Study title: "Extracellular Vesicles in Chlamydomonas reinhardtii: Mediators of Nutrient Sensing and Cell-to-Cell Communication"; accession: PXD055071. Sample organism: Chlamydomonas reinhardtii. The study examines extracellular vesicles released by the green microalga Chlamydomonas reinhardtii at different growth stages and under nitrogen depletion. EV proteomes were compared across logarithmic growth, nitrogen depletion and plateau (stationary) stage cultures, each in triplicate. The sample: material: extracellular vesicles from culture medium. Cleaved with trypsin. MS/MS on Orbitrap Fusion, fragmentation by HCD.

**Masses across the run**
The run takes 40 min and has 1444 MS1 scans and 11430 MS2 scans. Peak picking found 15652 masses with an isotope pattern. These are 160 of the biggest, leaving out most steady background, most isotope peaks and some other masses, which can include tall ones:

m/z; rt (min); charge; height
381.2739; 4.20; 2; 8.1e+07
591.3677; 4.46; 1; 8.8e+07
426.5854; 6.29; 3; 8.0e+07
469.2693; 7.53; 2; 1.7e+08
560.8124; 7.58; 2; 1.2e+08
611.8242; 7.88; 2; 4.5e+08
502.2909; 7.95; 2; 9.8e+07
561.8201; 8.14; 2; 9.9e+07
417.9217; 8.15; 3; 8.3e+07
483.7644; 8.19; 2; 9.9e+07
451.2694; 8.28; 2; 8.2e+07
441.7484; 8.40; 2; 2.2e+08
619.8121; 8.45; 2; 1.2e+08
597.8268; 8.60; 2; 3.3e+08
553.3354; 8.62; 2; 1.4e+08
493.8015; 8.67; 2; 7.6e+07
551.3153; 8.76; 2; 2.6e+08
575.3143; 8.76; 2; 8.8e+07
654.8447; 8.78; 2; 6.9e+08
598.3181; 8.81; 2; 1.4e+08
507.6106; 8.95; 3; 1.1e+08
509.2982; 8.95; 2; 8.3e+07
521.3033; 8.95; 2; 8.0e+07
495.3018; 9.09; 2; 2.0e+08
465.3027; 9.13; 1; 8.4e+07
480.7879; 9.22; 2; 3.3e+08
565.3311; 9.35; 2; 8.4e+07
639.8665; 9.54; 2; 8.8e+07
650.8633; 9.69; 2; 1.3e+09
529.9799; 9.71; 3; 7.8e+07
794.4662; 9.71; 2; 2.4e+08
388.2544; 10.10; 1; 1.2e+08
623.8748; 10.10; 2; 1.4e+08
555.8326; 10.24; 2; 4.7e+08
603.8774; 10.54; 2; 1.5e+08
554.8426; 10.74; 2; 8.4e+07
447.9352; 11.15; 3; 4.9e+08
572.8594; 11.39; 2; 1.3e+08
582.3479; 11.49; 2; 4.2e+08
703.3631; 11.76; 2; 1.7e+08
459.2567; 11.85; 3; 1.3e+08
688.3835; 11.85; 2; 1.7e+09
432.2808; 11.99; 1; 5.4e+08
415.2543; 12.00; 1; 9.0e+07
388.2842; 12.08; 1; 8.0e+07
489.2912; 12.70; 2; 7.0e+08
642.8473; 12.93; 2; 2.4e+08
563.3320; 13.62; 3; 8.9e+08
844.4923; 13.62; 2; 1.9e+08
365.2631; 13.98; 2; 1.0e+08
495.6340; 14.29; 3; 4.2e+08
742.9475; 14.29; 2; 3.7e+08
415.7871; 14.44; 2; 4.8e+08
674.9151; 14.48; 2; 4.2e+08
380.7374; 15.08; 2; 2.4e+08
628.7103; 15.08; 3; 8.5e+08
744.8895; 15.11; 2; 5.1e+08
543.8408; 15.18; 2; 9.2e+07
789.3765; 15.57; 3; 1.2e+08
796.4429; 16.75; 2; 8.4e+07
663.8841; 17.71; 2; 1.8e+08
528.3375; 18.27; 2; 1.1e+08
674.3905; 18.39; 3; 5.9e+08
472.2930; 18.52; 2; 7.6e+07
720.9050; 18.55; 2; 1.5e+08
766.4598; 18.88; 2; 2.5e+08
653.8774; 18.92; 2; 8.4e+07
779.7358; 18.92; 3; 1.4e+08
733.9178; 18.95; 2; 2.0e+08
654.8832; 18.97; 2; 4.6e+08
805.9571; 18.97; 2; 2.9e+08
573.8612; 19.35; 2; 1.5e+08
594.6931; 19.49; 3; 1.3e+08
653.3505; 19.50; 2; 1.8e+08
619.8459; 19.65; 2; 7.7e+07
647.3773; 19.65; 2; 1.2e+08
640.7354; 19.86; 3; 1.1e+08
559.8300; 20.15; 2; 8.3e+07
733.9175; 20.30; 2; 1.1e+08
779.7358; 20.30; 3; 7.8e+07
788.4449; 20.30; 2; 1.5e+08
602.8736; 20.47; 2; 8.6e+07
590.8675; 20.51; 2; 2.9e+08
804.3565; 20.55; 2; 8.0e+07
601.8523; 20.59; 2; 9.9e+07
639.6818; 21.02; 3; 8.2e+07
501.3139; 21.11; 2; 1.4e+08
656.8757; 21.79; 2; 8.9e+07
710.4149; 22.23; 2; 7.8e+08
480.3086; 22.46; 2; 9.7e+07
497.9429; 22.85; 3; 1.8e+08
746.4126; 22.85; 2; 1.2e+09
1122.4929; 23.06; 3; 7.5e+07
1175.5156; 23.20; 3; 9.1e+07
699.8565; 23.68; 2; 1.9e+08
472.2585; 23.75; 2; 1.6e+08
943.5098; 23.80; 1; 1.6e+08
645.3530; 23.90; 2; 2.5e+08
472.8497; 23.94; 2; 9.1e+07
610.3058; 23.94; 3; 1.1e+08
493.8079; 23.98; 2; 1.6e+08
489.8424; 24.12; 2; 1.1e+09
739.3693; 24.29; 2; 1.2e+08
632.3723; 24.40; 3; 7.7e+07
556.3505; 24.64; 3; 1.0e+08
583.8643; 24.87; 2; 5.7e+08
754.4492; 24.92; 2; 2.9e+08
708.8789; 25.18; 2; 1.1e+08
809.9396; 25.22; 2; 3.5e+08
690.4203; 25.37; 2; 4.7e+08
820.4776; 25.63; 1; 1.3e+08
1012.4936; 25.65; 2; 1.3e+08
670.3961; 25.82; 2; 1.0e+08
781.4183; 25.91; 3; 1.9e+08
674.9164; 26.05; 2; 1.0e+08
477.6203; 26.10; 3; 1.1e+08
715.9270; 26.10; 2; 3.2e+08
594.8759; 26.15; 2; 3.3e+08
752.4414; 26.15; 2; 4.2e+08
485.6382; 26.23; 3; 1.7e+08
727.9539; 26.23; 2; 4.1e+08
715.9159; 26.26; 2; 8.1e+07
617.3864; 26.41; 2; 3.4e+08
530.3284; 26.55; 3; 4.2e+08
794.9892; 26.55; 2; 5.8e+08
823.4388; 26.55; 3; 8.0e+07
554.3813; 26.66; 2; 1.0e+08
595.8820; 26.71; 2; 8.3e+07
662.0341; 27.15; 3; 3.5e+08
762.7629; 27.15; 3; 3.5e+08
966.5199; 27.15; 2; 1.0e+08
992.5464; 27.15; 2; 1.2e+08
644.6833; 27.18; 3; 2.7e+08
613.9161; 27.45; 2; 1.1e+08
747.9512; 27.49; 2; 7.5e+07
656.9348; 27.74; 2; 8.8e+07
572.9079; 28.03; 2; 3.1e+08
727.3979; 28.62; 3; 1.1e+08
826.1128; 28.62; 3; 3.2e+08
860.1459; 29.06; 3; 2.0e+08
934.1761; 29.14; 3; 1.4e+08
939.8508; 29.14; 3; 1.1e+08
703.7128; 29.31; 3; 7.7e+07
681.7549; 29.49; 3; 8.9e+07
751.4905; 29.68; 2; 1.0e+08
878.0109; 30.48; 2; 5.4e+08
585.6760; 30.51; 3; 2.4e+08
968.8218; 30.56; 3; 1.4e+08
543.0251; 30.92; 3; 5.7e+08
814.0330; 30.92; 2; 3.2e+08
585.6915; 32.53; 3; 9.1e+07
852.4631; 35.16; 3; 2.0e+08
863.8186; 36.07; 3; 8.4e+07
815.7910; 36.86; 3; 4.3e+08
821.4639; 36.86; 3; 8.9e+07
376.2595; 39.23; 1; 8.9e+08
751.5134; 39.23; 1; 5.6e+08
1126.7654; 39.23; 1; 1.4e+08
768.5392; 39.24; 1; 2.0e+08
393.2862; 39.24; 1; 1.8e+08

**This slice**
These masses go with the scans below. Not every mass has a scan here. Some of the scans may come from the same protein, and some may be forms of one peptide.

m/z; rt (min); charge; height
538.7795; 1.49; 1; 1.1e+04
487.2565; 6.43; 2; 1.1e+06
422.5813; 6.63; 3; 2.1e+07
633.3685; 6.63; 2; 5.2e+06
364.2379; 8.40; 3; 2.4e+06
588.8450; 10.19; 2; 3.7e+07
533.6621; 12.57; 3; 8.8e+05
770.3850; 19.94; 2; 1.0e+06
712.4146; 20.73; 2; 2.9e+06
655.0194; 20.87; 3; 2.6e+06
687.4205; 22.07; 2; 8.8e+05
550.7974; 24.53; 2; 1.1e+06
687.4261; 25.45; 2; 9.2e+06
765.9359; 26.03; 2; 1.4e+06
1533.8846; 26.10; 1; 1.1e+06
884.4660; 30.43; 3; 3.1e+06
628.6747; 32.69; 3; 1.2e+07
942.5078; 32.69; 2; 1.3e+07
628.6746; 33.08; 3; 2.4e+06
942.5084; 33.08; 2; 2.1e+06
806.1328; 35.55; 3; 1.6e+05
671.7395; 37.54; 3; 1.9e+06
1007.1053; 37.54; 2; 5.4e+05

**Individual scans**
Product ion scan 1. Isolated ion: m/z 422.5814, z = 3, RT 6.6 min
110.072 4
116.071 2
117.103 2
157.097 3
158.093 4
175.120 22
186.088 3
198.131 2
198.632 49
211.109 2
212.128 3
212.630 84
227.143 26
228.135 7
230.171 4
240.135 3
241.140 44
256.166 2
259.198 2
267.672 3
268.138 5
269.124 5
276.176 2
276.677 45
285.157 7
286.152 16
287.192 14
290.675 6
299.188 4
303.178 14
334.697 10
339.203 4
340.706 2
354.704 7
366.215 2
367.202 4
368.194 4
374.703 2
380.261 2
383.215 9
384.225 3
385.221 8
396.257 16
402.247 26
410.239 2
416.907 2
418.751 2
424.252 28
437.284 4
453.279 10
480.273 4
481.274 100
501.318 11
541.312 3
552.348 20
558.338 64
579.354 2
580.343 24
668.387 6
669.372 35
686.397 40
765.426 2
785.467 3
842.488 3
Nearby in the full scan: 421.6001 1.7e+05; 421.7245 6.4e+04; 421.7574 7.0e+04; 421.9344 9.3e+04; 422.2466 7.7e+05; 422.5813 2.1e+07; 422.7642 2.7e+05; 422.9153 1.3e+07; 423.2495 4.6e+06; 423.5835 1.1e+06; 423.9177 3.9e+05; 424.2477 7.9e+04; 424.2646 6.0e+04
Proposed peptides:
#1 (tmt)-GHGVQGVVQR (high, 99%)
Assigned peaks: 481.274 (b3); 212.630 (b2++); 558.338 (y5); 241.140 (b3++); 686.397 (y6); 669.372 (y6-NH3); 424.252 (b2); 402.247 (y3); 580.343 (b4); 175.120 (y1); 552.348 (a4); 286.152 (y2-NH3); 396.257 (a2); 303.178 (y2); 287.192 (b1); 501.318 (y4); 453.279 (a3); 383.215 (b6++); 385.221 (y3-NH3); 228.135 (VQ internal); 285.157 (GVQ internal); 354.704 (b5++); 290.675 (b4++); 110.072 (immonium H); 230.171 (tag ion); 158.093 (y1-NH3); 384.225 (VQGV internal); 186.088 (QG internal); 157.097 (GV internal); 785.467 (y7); 541.312 (y5-NH3); 842.488 (y8); 374.703 (b6-NH3++); 259.198 (a1); 765.426 (b6); 256.166 (GVV internal); 416.907 (precursor-NH3+++)

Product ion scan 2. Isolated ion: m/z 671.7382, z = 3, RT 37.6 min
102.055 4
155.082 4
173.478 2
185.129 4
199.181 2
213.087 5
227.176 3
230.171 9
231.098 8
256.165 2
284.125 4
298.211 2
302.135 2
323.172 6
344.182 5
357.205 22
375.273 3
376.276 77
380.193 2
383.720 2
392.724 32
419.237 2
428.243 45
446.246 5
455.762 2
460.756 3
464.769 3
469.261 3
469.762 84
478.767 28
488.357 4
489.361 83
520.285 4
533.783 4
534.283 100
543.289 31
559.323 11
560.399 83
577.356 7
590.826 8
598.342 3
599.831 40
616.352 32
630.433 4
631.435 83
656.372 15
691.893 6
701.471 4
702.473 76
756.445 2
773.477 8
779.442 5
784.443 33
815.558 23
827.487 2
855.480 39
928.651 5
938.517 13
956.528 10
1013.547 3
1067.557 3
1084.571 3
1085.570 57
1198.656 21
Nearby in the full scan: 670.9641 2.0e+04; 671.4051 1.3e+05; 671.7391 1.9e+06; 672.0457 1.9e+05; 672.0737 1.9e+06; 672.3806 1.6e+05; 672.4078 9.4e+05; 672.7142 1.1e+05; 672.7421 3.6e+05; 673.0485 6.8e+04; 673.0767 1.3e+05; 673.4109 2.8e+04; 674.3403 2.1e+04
Proposed peptides:
#1 (tmt)-SELGPAATELLAAALK(tmt) (high, 99%)
Assigned peaks: 631.435 (y4); 489.361 (y2); 560.399 (y3); 376.276 (y1); 702.473 (y5); 1085.570 (b9); 855.480 (b7); 784.443 (b6); 616.352 (b4); 815.558 (y6); 1198.656 (b10); 938.517 (b8-H2O); 956.528 (b8); 230.171 (tag ion); 231.098 (TE internal); 213.087 (TE-H2O internal); 446.246 (b2); 344.182 (TEL internal); 102.055 (immonium E); 284.125 (ATE-H2O internal); 185.129 (LA internal); 155.082 (GP internal); 227.176 (LL internal); 1067.557 (b9-H2O); 598.342 (b4-H2O); 298.211 (LLA internal); 302.135 (ATE internal); 756.445 (a6); 199.181 (LL-CO internal); 256.165 (LAA internal); 827.487 (a7)

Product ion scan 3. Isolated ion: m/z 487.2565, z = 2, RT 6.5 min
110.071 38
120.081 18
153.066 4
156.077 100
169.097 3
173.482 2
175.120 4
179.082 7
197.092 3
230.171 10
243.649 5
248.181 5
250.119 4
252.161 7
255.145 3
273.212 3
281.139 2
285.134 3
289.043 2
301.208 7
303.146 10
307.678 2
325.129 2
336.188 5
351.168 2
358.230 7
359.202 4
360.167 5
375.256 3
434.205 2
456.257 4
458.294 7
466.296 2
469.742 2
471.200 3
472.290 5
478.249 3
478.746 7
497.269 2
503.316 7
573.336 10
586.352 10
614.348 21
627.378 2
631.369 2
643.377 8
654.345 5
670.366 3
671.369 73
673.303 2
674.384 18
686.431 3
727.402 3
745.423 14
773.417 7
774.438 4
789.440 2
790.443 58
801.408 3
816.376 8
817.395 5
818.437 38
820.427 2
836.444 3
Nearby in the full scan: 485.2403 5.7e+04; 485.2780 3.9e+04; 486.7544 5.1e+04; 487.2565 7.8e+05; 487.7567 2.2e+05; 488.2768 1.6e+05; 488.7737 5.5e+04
Proposed peptides:
#1 (tmt)-AGQQGFH (fairly high, 95%)
Assigned peaks: 156.077 (y1); 671.369 (b5); 790.443 (a6); 110.071 (immonium H); 818.437 (b6); 614.348 (b4); 120.081 (immonium F); 303.146 (y2); 586.352 (a4); 230.171 (tag ion); 643.377 (a5); 478.746 (precursor-NH3++); 358.230 (b2); 301.208 (b1); 458.294 (a3); 360.167 (y3); 654.345 (b5-NH3); 801.408 (b6-NH3); 478.249 (precursor-H2O++); 285.134 (y2-H2O); 273.212 (a1); 471.200 (y4-NH3); 673.303 (y6)

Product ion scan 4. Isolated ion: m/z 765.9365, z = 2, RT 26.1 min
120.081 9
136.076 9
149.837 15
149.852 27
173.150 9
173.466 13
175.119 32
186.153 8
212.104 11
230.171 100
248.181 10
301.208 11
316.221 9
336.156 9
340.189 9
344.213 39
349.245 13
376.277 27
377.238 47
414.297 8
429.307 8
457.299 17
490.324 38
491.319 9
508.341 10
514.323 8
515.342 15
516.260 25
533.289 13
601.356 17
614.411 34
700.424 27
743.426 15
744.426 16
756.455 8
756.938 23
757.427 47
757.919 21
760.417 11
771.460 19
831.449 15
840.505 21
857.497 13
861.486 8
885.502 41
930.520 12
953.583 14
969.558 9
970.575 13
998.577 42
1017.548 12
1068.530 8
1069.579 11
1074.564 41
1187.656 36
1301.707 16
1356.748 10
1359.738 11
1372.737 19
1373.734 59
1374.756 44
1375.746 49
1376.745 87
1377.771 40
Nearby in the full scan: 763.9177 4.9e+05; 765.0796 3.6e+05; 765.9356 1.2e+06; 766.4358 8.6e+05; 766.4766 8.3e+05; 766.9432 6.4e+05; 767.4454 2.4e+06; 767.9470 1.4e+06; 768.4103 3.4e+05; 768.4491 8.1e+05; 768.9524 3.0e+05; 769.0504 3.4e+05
Proposed peptides:
#1 (tmt)-NLGSVANLPNFR (high, 99%)
Assigned peaks: 230.171 (tag ion); 757.427 (precursor-NH3++); 998.577 (b8); 1074.564 (y10); 885.502 (b7); 344.213 (b1); 1187.656 (y11); 175.119 (y1); 700.424 (b5); 516.260 (y4-NH3); 756.938 (precursor-H2O++); 771.460 (b6); 601.356 (b4); 457.299 (b2); 831.449 (y7); 533.289 (y4); 1017.548 (y9); 930.520 (y8); 760.417 (y6); 1356.748 (b11); 316.221 (a1); 120.081 (immonium F); 514.323 (b3); 429.307 (a2)

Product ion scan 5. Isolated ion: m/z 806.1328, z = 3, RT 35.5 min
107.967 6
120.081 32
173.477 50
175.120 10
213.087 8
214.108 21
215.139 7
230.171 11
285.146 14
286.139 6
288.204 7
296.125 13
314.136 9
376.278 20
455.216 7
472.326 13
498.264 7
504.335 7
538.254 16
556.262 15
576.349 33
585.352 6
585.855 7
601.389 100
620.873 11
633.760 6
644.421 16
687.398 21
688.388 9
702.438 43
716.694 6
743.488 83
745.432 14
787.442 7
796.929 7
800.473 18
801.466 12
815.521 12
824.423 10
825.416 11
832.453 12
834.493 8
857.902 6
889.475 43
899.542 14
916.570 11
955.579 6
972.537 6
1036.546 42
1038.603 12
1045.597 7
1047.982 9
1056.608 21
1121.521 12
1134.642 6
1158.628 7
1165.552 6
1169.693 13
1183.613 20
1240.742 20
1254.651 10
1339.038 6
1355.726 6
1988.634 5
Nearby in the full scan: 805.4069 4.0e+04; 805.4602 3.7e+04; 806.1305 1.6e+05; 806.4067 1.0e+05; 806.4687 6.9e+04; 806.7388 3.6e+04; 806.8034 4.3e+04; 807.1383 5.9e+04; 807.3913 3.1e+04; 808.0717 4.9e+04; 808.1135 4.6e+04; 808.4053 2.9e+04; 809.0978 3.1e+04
Proposed peptides:
#1 (tmt)-LSTIVPDTLAMETLTPGAK(tmt) (high, 99%)
Assigned peaks: 601.389 (y4); 743.488 (b5); 702.438 (y5); 1056.608 (b8); 1240.742 (b10); 376.278 (y1); 644.421 (b4); 899.542 (y7-NH3); 1169.693 (b9); 296.125 (PDT-H2O internal); 815.521 (y6); 1038.603 (b8-H2O); 916.570 (y7); 230.171 (tag ion); 314.136 (PDT internal); 504.335 (y3); 1045.597 (y8); 1158.628 (y9-H2O); 955.579 (b7)

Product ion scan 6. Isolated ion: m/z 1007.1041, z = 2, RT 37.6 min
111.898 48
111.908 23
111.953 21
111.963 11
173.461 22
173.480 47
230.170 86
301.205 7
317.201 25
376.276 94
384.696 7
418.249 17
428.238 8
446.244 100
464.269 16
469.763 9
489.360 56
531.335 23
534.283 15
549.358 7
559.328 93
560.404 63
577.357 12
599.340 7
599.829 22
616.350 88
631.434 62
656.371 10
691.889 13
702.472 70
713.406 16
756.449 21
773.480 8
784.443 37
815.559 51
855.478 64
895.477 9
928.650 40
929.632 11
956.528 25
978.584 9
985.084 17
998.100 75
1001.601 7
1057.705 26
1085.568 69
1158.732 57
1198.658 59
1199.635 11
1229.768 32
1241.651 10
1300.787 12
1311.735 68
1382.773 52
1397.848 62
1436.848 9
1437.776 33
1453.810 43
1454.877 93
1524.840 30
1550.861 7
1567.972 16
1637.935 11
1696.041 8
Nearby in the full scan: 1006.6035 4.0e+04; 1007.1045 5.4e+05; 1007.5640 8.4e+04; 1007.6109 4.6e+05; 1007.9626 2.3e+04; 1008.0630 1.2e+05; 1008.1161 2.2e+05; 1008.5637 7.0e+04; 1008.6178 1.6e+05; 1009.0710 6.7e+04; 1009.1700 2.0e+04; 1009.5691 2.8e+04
Same neutral mass as scan 2, at another charge and at about the same time. Recurring here: that scan's b9, b10, y1, y2, y3, y4, y5 and y6.
Proposed peptides:
#1 (tmt)-SELGPAATELLAAALK(tmt) (high, 99%)
Assigned peaks: 446.244 (b2); 376.276 (y1); 1454.877 (y13); 559.328 (b3); 616.350 (b4); 230.170 (tag ion); 998.100 (precursor-H2O++); 702.472 (y5); 1085.568 (b9); 1311.735 (b11); 855.478 (b7); 560.404 (y3); 631.434 (y4); 1397.848 (y12); 1198.658 (b10); 1158.732 (y9); 489.360 (y2); 1382.773 (b12); 815.559 (y6); 1453.810 (b13); 928.650 (y7); 784.443 (b6); 1229.768 (y10); 1524.840 (b14); 956.528 (b8); 317.201 (b1); 531.335 (a3); 756.449 (a6); 418.249 (a2); 1567.972 (y14); 713.406 (b5); 1637.935 (b15); 428.238 (b2-H2O)

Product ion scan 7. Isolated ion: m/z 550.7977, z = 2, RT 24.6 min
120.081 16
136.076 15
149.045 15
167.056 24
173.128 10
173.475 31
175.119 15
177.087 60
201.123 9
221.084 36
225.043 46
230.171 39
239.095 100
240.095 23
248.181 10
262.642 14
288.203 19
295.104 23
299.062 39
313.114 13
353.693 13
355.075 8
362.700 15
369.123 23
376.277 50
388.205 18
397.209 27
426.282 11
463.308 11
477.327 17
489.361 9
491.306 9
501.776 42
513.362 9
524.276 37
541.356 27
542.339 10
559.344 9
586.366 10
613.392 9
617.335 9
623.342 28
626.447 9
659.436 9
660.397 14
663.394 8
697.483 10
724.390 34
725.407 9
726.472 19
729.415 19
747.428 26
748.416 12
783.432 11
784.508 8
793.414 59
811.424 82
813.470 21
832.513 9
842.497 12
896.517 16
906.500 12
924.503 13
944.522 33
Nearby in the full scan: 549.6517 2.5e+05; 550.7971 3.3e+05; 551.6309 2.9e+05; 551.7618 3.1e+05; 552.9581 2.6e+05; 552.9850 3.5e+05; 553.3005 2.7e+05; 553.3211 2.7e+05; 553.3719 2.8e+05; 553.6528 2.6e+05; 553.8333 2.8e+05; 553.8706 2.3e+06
Proposed peptides:
#1 (tmt)-FM(ox)VTSISA (high, 98%)
Assigned peaks: 811.424 (b5); 177.087 (y2); 793.414 (b5-H2O); 230.171 (tag ion); 524.276 (b2); 724.390 (b4); 623.342 (b3); 747.428 (b5-CH4SO); 120.081 (immonium F); 896.517 (a6); 660.397 (b4-CH4SO); 924.503 (b6); 906.500 (b6-H2O); 783.432 (a5); 559.344 (b3-CH4SO)

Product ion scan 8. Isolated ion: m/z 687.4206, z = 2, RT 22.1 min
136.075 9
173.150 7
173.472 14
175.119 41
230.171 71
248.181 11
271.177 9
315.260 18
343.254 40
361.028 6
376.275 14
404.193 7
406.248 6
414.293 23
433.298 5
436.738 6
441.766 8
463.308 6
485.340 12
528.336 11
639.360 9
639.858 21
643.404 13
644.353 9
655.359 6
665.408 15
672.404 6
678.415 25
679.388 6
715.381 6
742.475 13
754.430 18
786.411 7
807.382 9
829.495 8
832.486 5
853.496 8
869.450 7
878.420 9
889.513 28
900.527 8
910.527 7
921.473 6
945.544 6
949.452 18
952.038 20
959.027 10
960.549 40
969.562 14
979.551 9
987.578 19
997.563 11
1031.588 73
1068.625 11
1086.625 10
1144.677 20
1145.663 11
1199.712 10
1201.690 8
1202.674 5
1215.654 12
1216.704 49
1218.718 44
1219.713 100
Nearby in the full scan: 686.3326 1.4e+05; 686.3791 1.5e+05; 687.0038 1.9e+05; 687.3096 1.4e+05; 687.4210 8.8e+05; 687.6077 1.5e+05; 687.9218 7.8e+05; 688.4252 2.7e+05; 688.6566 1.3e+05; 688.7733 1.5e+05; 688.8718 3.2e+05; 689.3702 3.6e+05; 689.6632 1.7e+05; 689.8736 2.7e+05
Proposed peptides:
#1 (tmt)-LAAGTVSASVLR (high, 99%)
Assigned peaks: 1031.588 (y11); 230.171 (tag ion); 175.119 (y1); 343.254 (b1); 960.549 (y10); 889.513 (y9); 678.415 (precursor-H2O++); 414.293 (b2); 987.578 (b9); 315.260 (a1); 969.562 (b9-H2O); 643.404 (b5); 742.475 (b6); 1068.625 (b10-H2O); 1199.712 (b11); 1086.625 (b10); 271.177 (y2-NH3); 900.527 (b8); 829.495 (b7); 436.738 (y9-NH3++); 832.486 (y8)

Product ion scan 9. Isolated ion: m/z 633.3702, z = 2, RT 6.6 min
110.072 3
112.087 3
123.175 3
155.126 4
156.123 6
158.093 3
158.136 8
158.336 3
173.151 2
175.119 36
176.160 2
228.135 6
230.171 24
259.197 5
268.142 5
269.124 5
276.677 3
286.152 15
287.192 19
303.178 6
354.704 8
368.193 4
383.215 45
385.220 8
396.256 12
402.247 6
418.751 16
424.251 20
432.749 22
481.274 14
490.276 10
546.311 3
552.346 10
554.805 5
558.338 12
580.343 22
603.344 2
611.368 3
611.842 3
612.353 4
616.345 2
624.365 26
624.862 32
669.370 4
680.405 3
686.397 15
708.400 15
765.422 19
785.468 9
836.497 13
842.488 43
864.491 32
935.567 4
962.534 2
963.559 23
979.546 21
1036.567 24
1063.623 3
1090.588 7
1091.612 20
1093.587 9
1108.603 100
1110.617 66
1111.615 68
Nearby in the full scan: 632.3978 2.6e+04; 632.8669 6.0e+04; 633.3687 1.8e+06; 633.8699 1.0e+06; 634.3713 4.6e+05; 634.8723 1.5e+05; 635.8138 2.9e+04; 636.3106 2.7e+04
Same neutral mass as scan 1, at another charge and at about the same time. Recurring here: that scan's b6++, y1, y2, y3, y5, y6, y7 and y8.
Proposed peptides:
#1 (tmt)-GHGVQGVVQR (high, 99%)
Assigned peaks: 383.215 (b6++); 842.488 (y8); 175.119 (y1); 864.491 (b7); 624.862 (precursor-NH3++); 624.365 (precursor-H2O++); 230.171 (tag ion); 963.559 (b8); 432.749 (b7++); 580.343 (b4); 979.546 (y9); 424.251 (b2); 1091.612 (b9); 287.192 (b1); 765.422 (b6); 686.397 (y6); 286.152 (y2-NH3); 708.400 (b5); 481.274 (b3); 836.497 (a7); 558.338 (y5); 396.256 (a2); 490.276 (y9++); 552.346 (a4); 785.468 (y7); 385.220 (y3-NH3); 354.704 (b5++); 228.135 (VQ internal); 303.178 (y2); 402.247 (y3); 259.197 (a1); 669.370 (y6-NH3); 935.567 (a8); 158.093 (y1-NH3); 110.072 (immonium H); 1063.623 (a9); 546.311 (b9++); 112.087 (immonium R-NH3); 680.405 (a5)

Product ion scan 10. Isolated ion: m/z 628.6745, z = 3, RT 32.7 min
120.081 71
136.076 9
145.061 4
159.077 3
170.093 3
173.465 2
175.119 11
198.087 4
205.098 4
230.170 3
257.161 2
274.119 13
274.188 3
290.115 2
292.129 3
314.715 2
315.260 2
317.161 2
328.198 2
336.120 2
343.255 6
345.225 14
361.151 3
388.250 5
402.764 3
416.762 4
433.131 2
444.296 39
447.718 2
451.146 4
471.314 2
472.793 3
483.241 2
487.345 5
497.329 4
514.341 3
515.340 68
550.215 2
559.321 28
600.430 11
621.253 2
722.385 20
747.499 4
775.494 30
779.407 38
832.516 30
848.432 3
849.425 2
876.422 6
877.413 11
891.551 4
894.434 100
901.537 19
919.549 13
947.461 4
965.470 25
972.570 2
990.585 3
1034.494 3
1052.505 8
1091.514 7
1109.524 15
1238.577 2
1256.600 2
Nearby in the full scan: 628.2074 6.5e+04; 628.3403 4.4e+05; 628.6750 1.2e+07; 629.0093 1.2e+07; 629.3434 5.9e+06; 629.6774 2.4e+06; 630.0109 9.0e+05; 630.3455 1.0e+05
Proposed peptides:
#1 (tmt)-LTALFGSAN(deam)GYDVAVR (high, 99%)
Assigned peaks: 894.434 (y8); 120.081 (immonium F); 515.340 (b3); 779.407 (y7); 775.494 (b5); 832.516 (b6); 559.321 (y5); 965.470 (y9); 722.385 (y6); 901.537 (b7-H2O); 1109.524 (y11); 345.225 (y3); 274.119 (FGS-H2O internal); 919.549 (b7); 175.119 (y1); 877.413 (y8-NH3); 136.076 (immonium Y); 1052.505 (y10); 1091.514 (y11-H2O); 876.422 (y8-H2O); 343.255 (b1); 487.345 (a3); 891.551 (a7); 205.098 (FG internal); 747.499 (a5); 145.061 (GS internal); 451.146 (N(deam)GYD internal); 947.461 (y9-H2O); 497.329 (b3-H2O); 990.585 (b8); 274.188 (y2); 159.077 (SA internal); 292.129 (FGS internal); 1034.494 (y10-H2O); 230.170 (tag ion); 447.718 (y8++); 328.198 (y3-NH3); 483.241 (y9++); 336.120 (N(deam)GY internal); 257.161 (y2-NH3); 972.570 (b8-H2O); 315.260 (a1); 1238.577 (y12-H2O); 1256.600 (y12)

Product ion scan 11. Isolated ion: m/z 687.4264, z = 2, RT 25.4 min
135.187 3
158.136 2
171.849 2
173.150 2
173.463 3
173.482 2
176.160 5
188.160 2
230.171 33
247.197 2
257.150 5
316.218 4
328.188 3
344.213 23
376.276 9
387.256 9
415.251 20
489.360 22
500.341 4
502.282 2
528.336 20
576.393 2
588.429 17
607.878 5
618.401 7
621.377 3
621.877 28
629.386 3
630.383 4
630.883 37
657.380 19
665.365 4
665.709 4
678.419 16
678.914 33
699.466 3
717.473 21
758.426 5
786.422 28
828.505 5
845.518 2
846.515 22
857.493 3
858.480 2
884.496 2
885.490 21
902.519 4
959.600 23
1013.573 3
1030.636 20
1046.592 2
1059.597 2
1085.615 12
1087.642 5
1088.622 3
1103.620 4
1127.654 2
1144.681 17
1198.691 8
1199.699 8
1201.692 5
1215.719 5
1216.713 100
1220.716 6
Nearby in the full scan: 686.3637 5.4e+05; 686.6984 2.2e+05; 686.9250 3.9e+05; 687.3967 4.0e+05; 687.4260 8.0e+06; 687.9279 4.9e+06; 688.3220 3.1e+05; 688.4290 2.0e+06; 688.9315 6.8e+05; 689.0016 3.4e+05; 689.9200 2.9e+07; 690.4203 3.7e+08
Proposed peptides:
#1 (tmt)-NALEEVK(tmt)L (high, 99%)
Assigned peaks: 230.171 (tag ion); 678.914 (precursor-NH3++); 786.422 (b5); 621.877 (b7++); 959.600 (y6); 344.213 (b1); 846.515 (y5); 489.360 (y2); 885.490 (b6); 717.473 (y4); 415.251 (b2); 1030.636 (y7); 528.336 (b3); 657.380 (b4); 588.429 (y3); 678.419 (precursor-H2O++); 387.256 (a2); 828.505 (y5-H2O); 758.426 (a5); 500.341 (a3); 316.218 (a1); 857.493 (a6); 629.386 (a4); 699.466 (y4-H2O)

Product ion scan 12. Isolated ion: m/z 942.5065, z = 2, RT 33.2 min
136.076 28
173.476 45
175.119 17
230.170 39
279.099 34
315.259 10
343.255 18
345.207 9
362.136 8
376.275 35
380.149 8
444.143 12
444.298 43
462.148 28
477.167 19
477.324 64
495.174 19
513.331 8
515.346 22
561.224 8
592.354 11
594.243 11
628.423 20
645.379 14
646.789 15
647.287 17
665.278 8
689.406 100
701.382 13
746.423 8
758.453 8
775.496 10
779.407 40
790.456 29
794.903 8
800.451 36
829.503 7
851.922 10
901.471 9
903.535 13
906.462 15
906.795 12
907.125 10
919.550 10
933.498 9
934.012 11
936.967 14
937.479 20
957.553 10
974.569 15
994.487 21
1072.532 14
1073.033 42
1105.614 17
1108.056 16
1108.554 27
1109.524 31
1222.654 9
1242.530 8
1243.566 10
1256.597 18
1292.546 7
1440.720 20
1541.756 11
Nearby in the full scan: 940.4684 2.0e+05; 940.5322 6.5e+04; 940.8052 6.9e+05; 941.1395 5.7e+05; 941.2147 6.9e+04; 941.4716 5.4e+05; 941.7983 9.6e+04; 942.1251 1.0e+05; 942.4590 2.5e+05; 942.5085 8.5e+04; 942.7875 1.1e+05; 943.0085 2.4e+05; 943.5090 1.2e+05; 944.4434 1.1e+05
Same neutral mass as scan 10, at another charge. Recurring here: that scan's b1, b3, b5, b7, y1, y7, y11 and y12.
Proposed peptides:
#1 (tmt)-LTALFGSAN(deam)GYDVAVR (high, 99%)
Assigned peaks: 444.298 (b2); 779.407 (y7); 230.170 (tag ion); 1109.524 (y11); 136.076 (immonium Y); 515.346 (b3); 628.423 (b4); 1440.720 (b12); 1256.597 (y12); 343.255 (b1); 175.119 (y1); 1105.614 (b9); 1541.756 (y15); 919.550 (b7); 775.496 (b5); 315.259 (a1); 933.498 (precursor-H2O++)

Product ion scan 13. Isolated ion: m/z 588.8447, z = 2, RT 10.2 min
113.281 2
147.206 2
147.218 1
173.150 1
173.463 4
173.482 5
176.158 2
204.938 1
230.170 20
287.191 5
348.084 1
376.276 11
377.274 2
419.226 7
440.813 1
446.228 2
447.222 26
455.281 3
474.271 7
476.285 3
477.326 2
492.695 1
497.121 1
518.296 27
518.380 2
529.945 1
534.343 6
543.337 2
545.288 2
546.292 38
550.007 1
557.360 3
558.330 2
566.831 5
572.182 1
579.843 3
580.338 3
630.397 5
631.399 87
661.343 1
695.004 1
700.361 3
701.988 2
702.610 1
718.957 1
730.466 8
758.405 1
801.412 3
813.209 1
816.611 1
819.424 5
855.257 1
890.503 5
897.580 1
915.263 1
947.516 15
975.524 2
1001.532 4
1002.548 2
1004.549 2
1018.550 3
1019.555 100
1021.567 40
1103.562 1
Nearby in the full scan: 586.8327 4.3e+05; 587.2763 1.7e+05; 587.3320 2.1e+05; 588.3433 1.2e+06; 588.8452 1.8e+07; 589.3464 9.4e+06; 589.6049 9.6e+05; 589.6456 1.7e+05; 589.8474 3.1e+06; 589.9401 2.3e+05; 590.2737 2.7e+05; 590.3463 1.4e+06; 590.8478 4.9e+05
Proposed peptides:
#1 (tmt)-GC(cam)VPGTK(tmt) (high, 99%)
Assigned peaks: 631.399 (y4); 546.292 (b3); 518.296 (a3); 447.222 (b2); 230.170 (tag ion); 376.276 (y1); 730.466 (y5); 419.226 (a2); 534.343 (y3); 890.503 (y6); 287.191 (b1); 801.412 (b6); 580.338 (precursor-NH3++); 579.843 (precursor-H2O++); 700.361 (b5); 477.326 (y2)

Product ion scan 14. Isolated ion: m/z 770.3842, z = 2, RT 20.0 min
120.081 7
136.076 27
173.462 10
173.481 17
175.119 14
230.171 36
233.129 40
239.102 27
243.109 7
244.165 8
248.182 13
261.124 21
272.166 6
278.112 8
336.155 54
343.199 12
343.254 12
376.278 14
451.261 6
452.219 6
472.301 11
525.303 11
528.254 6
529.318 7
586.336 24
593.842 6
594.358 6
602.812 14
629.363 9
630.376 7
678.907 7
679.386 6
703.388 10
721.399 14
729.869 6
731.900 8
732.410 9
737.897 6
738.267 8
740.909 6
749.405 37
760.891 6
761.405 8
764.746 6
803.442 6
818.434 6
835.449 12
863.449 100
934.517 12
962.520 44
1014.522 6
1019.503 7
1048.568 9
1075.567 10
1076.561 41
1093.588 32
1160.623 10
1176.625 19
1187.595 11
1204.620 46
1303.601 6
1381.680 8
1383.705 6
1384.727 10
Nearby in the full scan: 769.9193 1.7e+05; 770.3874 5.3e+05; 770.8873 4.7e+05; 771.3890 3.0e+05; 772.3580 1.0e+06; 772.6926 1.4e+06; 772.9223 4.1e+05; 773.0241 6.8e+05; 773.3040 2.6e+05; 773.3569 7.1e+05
Proposed peptides:
#1 (tmt)-LEGGYNVNQPYG (high, 99%)
Assigned peaks: 863.449 (b6); 336.155 (y3); 1204.620 (b9); 962.520 (b7); 1076.561 (b8); 233.129 (PY-CO internal); 749.405 (b5); 230.171 (tag ion); 239.102 (y2); 136.076 (immonium Y); 586.336 (b4); 261.124 (PY internal); 1176.625 (a9); 934.517 (a7); 835.449 (a6); 343.254 (b1); 1187.595 (b9-NH3); 472.301 (b2); 1048.568 (a8); 278.112 (YN internal); 529.318 (b3); 243.109 (NQ internal)

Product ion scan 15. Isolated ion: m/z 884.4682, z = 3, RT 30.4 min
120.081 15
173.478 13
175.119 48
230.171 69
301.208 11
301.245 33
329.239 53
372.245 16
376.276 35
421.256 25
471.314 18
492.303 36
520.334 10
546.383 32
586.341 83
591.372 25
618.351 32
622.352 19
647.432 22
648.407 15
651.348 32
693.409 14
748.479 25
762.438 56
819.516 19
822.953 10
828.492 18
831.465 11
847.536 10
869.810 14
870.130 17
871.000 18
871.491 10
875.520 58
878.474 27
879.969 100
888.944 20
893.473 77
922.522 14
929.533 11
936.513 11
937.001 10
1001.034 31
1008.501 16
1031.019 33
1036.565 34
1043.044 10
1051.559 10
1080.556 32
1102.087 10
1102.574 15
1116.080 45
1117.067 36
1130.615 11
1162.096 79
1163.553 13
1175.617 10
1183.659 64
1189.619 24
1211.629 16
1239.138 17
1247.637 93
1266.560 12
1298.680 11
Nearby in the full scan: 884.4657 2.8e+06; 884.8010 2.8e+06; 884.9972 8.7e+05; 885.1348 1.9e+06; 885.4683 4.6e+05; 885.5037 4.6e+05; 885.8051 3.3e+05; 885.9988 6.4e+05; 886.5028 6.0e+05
Proposed peptides:
#1 (tmt)-VYVGNLPSGIREEDLETEFVR (high, 99%)
Assigned peaks: 879.969 (b14++); 1162.096 (y20++); 893.473 (y7); 230.171 (tag ion); 875.520 (b6); 762.438 (b5); 329.239 (b1); 175.119 (y1); 1116.080 (b18++); 492.303 (b2); 301.245 (a1); 1031.019 (y18++); 651.348 (y5); 1080.556 (y19++); 1001.034 (b16++); 878.474 (precursor-H2O+++); 591.372 (b3); 421.256 (y3); 1189.619 (b19++); 888.944 (y15++); 1239.138 (b20++); 1008.501 (y8); 120.081 (immonium F); 693.409 (b11++); 936.513 (b15++); 1051.559 (b17++); 1043.044 (b17-NH3++)

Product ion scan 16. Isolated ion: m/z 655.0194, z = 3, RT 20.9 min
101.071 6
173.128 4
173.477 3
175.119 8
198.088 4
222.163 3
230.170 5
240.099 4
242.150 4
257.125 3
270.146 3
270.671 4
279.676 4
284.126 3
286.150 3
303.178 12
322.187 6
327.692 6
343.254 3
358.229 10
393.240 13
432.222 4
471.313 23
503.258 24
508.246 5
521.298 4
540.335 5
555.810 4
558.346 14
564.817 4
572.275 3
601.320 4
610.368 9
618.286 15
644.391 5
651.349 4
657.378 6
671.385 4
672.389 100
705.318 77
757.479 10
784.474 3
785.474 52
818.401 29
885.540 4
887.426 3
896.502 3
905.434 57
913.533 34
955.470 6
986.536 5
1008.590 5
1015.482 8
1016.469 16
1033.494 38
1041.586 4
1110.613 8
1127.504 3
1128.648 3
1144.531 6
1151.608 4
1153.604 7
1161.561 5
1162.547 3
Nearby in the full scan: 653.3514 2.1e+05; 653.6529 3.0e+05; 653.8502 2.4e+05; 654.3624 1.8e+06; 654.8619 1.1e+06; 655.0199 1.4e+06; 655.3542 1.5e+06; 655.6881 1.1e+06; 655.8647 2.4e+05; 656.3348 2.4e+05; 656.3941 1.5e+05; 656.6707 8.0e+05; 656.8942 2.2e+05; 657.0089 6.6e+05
Proposed peptides:
#1 (tmt)-LRDM(ox)EAALRQTEQR picked at isotope +1 (very low, 25%)
#2 (tmt)-GGEGAAPADPTSLPGALPR (very low, 20%)
More than one peptide fits the precursor and some of the fragments.
Assigned peaks for the first candidate: 303.178 (y2); 175.119 (y1); 101.071 (immonium Q); 230.170 (tag ion); 432.222 (y3); 601.320 (y10++); 286.150 (y2-NH3); 343.254 (b1)

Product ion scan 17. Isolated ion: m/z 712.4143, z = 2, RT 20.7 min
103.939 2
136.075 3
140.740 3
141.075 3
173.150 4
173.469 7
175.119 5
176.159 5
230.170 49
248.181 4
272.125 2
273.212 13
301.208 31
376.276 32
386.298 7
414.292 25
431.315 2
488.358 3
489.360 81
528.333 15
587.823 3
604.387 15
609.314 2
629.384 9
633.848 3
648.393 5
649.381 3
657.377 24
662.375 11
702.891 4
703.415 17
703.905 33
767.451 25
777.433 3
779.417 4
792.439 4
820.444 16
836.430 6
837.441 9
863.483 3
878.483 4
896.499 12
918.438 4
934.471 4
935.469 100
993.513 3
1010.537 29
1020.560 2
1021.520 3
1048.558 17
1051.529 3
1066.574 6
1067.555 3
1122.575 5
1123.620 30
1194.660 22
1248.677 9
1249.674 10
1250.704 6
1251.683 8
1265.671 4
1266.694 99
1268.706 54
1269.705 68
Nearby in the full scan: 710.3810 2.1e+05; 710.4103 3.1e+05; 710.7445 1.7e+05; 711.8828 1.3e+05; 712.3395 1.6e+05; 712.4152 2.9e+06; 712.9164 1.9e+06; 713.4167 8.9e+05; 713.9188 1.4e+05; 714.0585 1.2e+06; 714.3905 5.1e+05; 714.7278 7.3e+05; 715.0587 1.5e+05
Proposed peptides:
#1 (tmt)-ALNEYDIK(tmt) (high, 99%)
Assigned peaks: 935.469 (b6); 489.360 (y2); 230.170 (tag ion); 703.905 (precursor-NH3++); 376.276 (y1); 301.208 (b1); 1123.620 (y7); 1010.537 (y6); 767.451 (y4); 414.292 (b2); 657.377 (b4); 1048.558 (b7); 703.415 (precursor-H2O++); 820.444 (b5); 528.333 (b3); 604.387 (y3); 273.212 (a1); 896.499 (y5); 629.384 (a4); 386.298 (a2); 918.438 (b6-NH3); 878.483 (y5-H2O); 993.513 (y6-NH3); 136.075 (immonium Y); 1020.560 (a7)

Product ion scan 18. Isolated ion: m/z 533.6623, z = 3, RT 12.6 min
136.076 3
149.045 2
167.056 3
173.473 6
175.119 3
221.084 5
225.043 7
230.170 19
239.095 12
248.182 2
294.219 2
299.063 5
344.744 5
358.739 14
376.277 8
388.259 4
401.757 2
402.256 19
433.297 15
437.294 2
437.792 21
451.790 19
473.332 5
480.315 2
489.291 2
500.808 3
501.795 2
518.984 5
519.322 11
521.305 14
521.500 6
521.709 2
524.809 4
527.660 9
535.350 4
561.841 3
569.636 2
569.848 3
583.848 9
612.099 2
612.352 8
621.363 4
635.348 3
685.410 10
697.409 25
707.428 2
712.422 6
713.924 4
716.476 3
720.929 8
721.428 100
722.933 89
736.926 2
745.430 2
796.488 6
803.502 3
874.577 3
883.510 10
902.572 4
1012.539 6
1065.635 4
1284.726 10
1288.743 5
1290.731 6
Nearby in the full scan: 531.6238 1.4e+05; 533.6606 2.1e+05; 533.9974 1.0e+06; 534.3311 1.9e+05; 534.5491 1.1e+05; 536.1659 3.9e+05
Proposed peptides:
#1 (tmt)-K(tmt)ESVYTGK(tmt) (high, 99%)
Assigned peaks: 697.409 (y4); 451.790 (b4++); 230.170 (tag ion); 402.256 (b3++); 433.297 (y2); 358.739 (b2++); 883.510 (y6); 527.660 (precursor-H2O+++); 583.848 (b6++); 376.277 (y1); 612.352 (b7++); 902.572 (b4); 1065.635 (b5); 524.809 (b5-NH3++); 874.577 (a4); 136.076 (immonium Y); 803.502 (b3); 716.476 (b2); 294.219 (b1++)

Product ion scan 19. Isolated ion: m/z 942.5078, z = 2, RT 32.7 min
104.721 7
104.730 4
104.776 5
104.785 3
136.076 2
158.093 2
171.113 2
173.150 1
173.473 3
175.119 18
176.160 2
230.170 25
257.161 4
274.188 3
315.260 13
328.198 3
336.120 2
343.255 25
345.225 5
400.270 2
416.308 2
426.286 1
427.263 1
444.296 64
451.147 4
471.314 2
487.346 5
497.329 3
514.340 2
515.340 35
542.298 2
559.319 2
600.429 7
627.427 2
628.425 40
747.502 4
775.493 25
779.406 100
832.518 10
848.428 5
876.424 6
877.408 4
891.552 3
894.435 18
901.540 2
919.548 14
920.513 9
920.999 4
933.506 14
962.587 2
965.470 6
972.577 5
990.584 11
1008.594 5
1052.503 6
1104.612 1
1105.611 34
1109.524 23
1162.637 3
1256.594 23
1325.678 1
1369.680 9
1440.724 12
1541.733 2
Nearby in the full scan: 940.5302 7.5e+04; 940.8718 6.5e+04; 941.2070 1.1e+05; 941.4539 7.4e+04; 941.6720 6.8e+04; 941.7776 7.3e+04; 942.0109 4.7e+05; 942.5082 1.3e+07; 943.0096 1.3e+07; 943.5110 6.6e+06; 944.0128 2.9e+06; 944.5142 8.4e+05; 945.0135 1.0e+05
Same neutral mass as scan 10, at another charge and at about the same time. Shared peaks include that scan's y3, y5, y7, y8, y9, y10, y11 and y12.
Proposed peptides:
#1 (tmt)-LTALFGSAN(deam)GYDVAVR (high, 99%)
Assigned peaks: 779.406 (y7); 628.425 (b4); 515.340 (b3); 1105.611 (b9); 230.170 (tag ion); 343.255 (b1); 775.493 (b5); 1256.594 (y12); 1109.524 (y11); 175.119 (y1); 894.435 (y8); 919.548 (b7); 933.506 (precursor-H2O++); 315.260 (a1); 1440.724 (b12); 990.584 (b8); 832.518 (b6); 1369.680 (y13); 600.429 (a4); 876.424 (y8-H2O); 1052.503 (y10); 965.470 (y9); 487.346 (a3); 345.225 (y3); 972.577 (b8-H2O); 257.161 (y2-NH3); 747.502 (a5); 877.408 (y8-NH3); 451.147 (N(deam)GYD internal); 1162.637 (b10); 328.198 (y3-NH3); 497.329 (b3-H2O); 891.552 (a7); 274.188 (y2); 559.319 (y5); 416.308 (a2); 901.540 (b7-H2O); 336.120 (N(deam)GY internal); 542.298 (y5-NH3); 962.587 (a8); 158.093 (y1-NH3); 171.113 (VA internal); 136.076 (immonium Y); 427.263 (y4-NH3); 426.286 (y4-H2O)

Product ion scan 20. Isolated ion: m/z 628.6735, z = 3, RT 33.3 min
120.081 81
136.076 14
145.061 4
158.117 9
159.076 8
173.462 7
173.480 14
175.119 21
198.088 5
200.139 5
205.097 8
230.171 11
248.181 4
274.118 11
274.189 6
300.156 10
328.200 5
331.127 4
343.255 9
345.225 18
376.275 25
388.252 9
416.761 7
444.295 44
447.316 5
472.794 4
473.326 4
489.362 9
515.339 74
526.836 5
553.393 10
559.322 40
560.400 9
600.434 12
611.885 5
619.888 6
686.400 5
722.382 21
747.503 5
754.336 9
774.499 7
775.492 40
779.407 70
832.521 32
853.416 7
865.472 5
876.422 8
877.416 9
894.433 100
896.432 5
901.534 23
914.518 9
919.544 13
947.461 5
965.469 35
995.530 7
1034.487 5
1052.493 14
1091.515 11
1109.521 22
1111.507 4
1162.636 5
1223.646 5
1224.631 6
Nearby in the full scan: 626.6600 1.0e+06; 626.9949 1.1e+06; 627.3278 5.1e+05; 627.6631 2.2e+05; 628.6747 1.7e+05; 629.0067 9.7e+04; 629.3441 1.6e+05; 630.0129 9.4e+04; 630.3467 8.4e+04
The same neutral mass as scan 12, in a different charge state and at about the same time. The peaks in common include scan 12's b1, b3, b5, b7, y1, y7 and y11.
Proposed peptides:
#1 (tmt)-LTALFGSAN(deam)GYDVAVR (high, 99%)
Assigned peaks: 894.433 (y8); 120.081 (immonium F); 515.339 (b3); 779.407 (y7); 775.492 (b5); 559.322 (y5); 965.469 (y9); 832.521 (b6); 901.534 (b7-H2O); 1109.521 (y11); 722.382 (y6); 175.119 (y1); 345.225 (y3); 1052.493 (y10); 136.076 (immonium Y); 919.544 (b7); 1091.515 (y11-H2O); 230.171 (tag ion); 343.255 (b1); 877.416 (y8-NH3); 876.422 (y8-H2O); 205.097 (FG internal); 159.076 (SA internal); 274.189 (y2); 947.461 (y9-H2O); 1034.487 (y10-H2O); 1162.636 (b10); 328.200 (y3-NH3); 747.503 (a5); 331.127 (GSAN(deam) internal); 145.061 (GS internal)

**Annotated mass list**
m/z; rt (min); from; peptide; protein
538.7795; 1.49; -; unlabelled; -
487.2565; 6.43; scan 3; (tmt)-AGQQGFH; Uncharacterized protein (A8ID84)
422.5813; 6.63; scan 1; (tmt)-GHGVQGVVQR; Uncharacterized protein (A8ID84)
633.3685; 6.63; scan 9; (tmt)-GHGVQGVVQR; Uncharacterized protein (A8ID84)
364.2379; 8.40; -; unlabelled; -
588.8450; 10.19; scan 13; (tmt)-GC(cam)VPGTK(tmt); Uncharacterized protein (A8ID84)
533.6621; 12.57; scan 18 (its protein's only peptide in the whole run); (tmt)-K(tmt)ESVYTGK(tmt); Pre-PUA domain-containing protein (A0A2K3CMS4) (rests on one peptide)
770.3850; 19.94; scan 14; (tmt)-LEGGYNVNQPYG; Pherophorin domain-containing protein (A0A2K3CP83)
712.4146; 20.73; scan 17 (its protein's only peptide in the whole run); (tmt)-ALNEYDIK(tmt); Eukaryotic translation initiation factor 3 subunit 7 (A0A2K3DSI2) (rests on one peptide)
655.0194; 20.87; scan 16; (tmt)-LRDM(ox)EAALRQTEQR picked at isotope +1 (only a guess); -
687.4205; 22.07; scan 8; (tmt)-LAAGTVSASVLR; Uncharacterized protein (A8IUU3)
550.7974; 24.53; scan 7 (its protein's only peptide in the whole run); (tmt)-FM(ox)VTSISA; Uncharacterized protein (A8IP00) (rests on one peptide)
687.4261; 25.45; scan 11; (tmt)-NALEEVK(tmt)L; Uncharacterized protein (A8ID84)
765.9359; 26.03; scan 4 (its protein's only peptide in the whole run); (tmt)-NLGSVANLPNFR; NAD(P)-binding domain-containing protein (A0A2K3E0N9) (rests on one peptide)
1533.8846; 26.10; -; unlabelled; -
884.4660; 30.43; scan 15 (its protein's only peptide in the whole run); (tmt)-VYVGNLPSGIREEDLETEFVR; Uncharacterized protein (A8JDG6) (rests on one peptide)
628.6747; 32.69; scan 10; (tmt)-LTALFGSAN(deam)GYDVAVR; Pherophorin domain-containing protein (A0A2K3CP83)
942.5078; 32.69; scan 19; (tmt)-LTALFGSAN(deam)GYDVAVR; Pherophorin domain-containing protein (A0A2K3CP83)
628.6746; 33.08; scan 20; (tmt)-LTALFGSAN(deam)GYDVAVR; Pherophorin domain-containing protein (A0A2K3CP83)
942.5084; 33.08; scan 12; (tmt)-LTALFGSAN(deam)GYDVAVR; Pherophorin domain-containing protein (A0A2K3CP83)
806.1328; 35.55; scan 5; (tmt)-LSTIVPDTLAMETLTPGAK(tmt); Uncharacterized protein (A8IUU3)
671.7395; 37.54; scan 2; (tmt)-SELGPAATELLAAALK(tmt); Uncharacterized protein (A8IUU3)
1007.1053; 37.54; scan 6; (tmt)-SELGPAATELLAAALK(tmt); Uncharacterized protein (A8IUU3)

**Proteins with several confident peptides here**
- Scans 1, 3, 9, 11 and 13: 4 peptides of Uncharacterized protein (CHLRE_10g417700v5, A8ID84). These scans cover residues 223-232, 267-273, 327-333 and 350-357 of its 386 residues.
- Scans 2, 5, 6 and 8: 3 peptides of Uncharacterized protein (CHLRE_14g630847v5, A8IUU3). These scans cover residues 58-88 and 363-378 of its 399 residues.
- Scans 10, 12, 14, 19 and 20: 2 peptides of Pherophorin domain-containing protein (CHLRE_17g705500v5, A0A2K3CP83). These scans cover residues 830-845 and 869-880 of its 889 residues.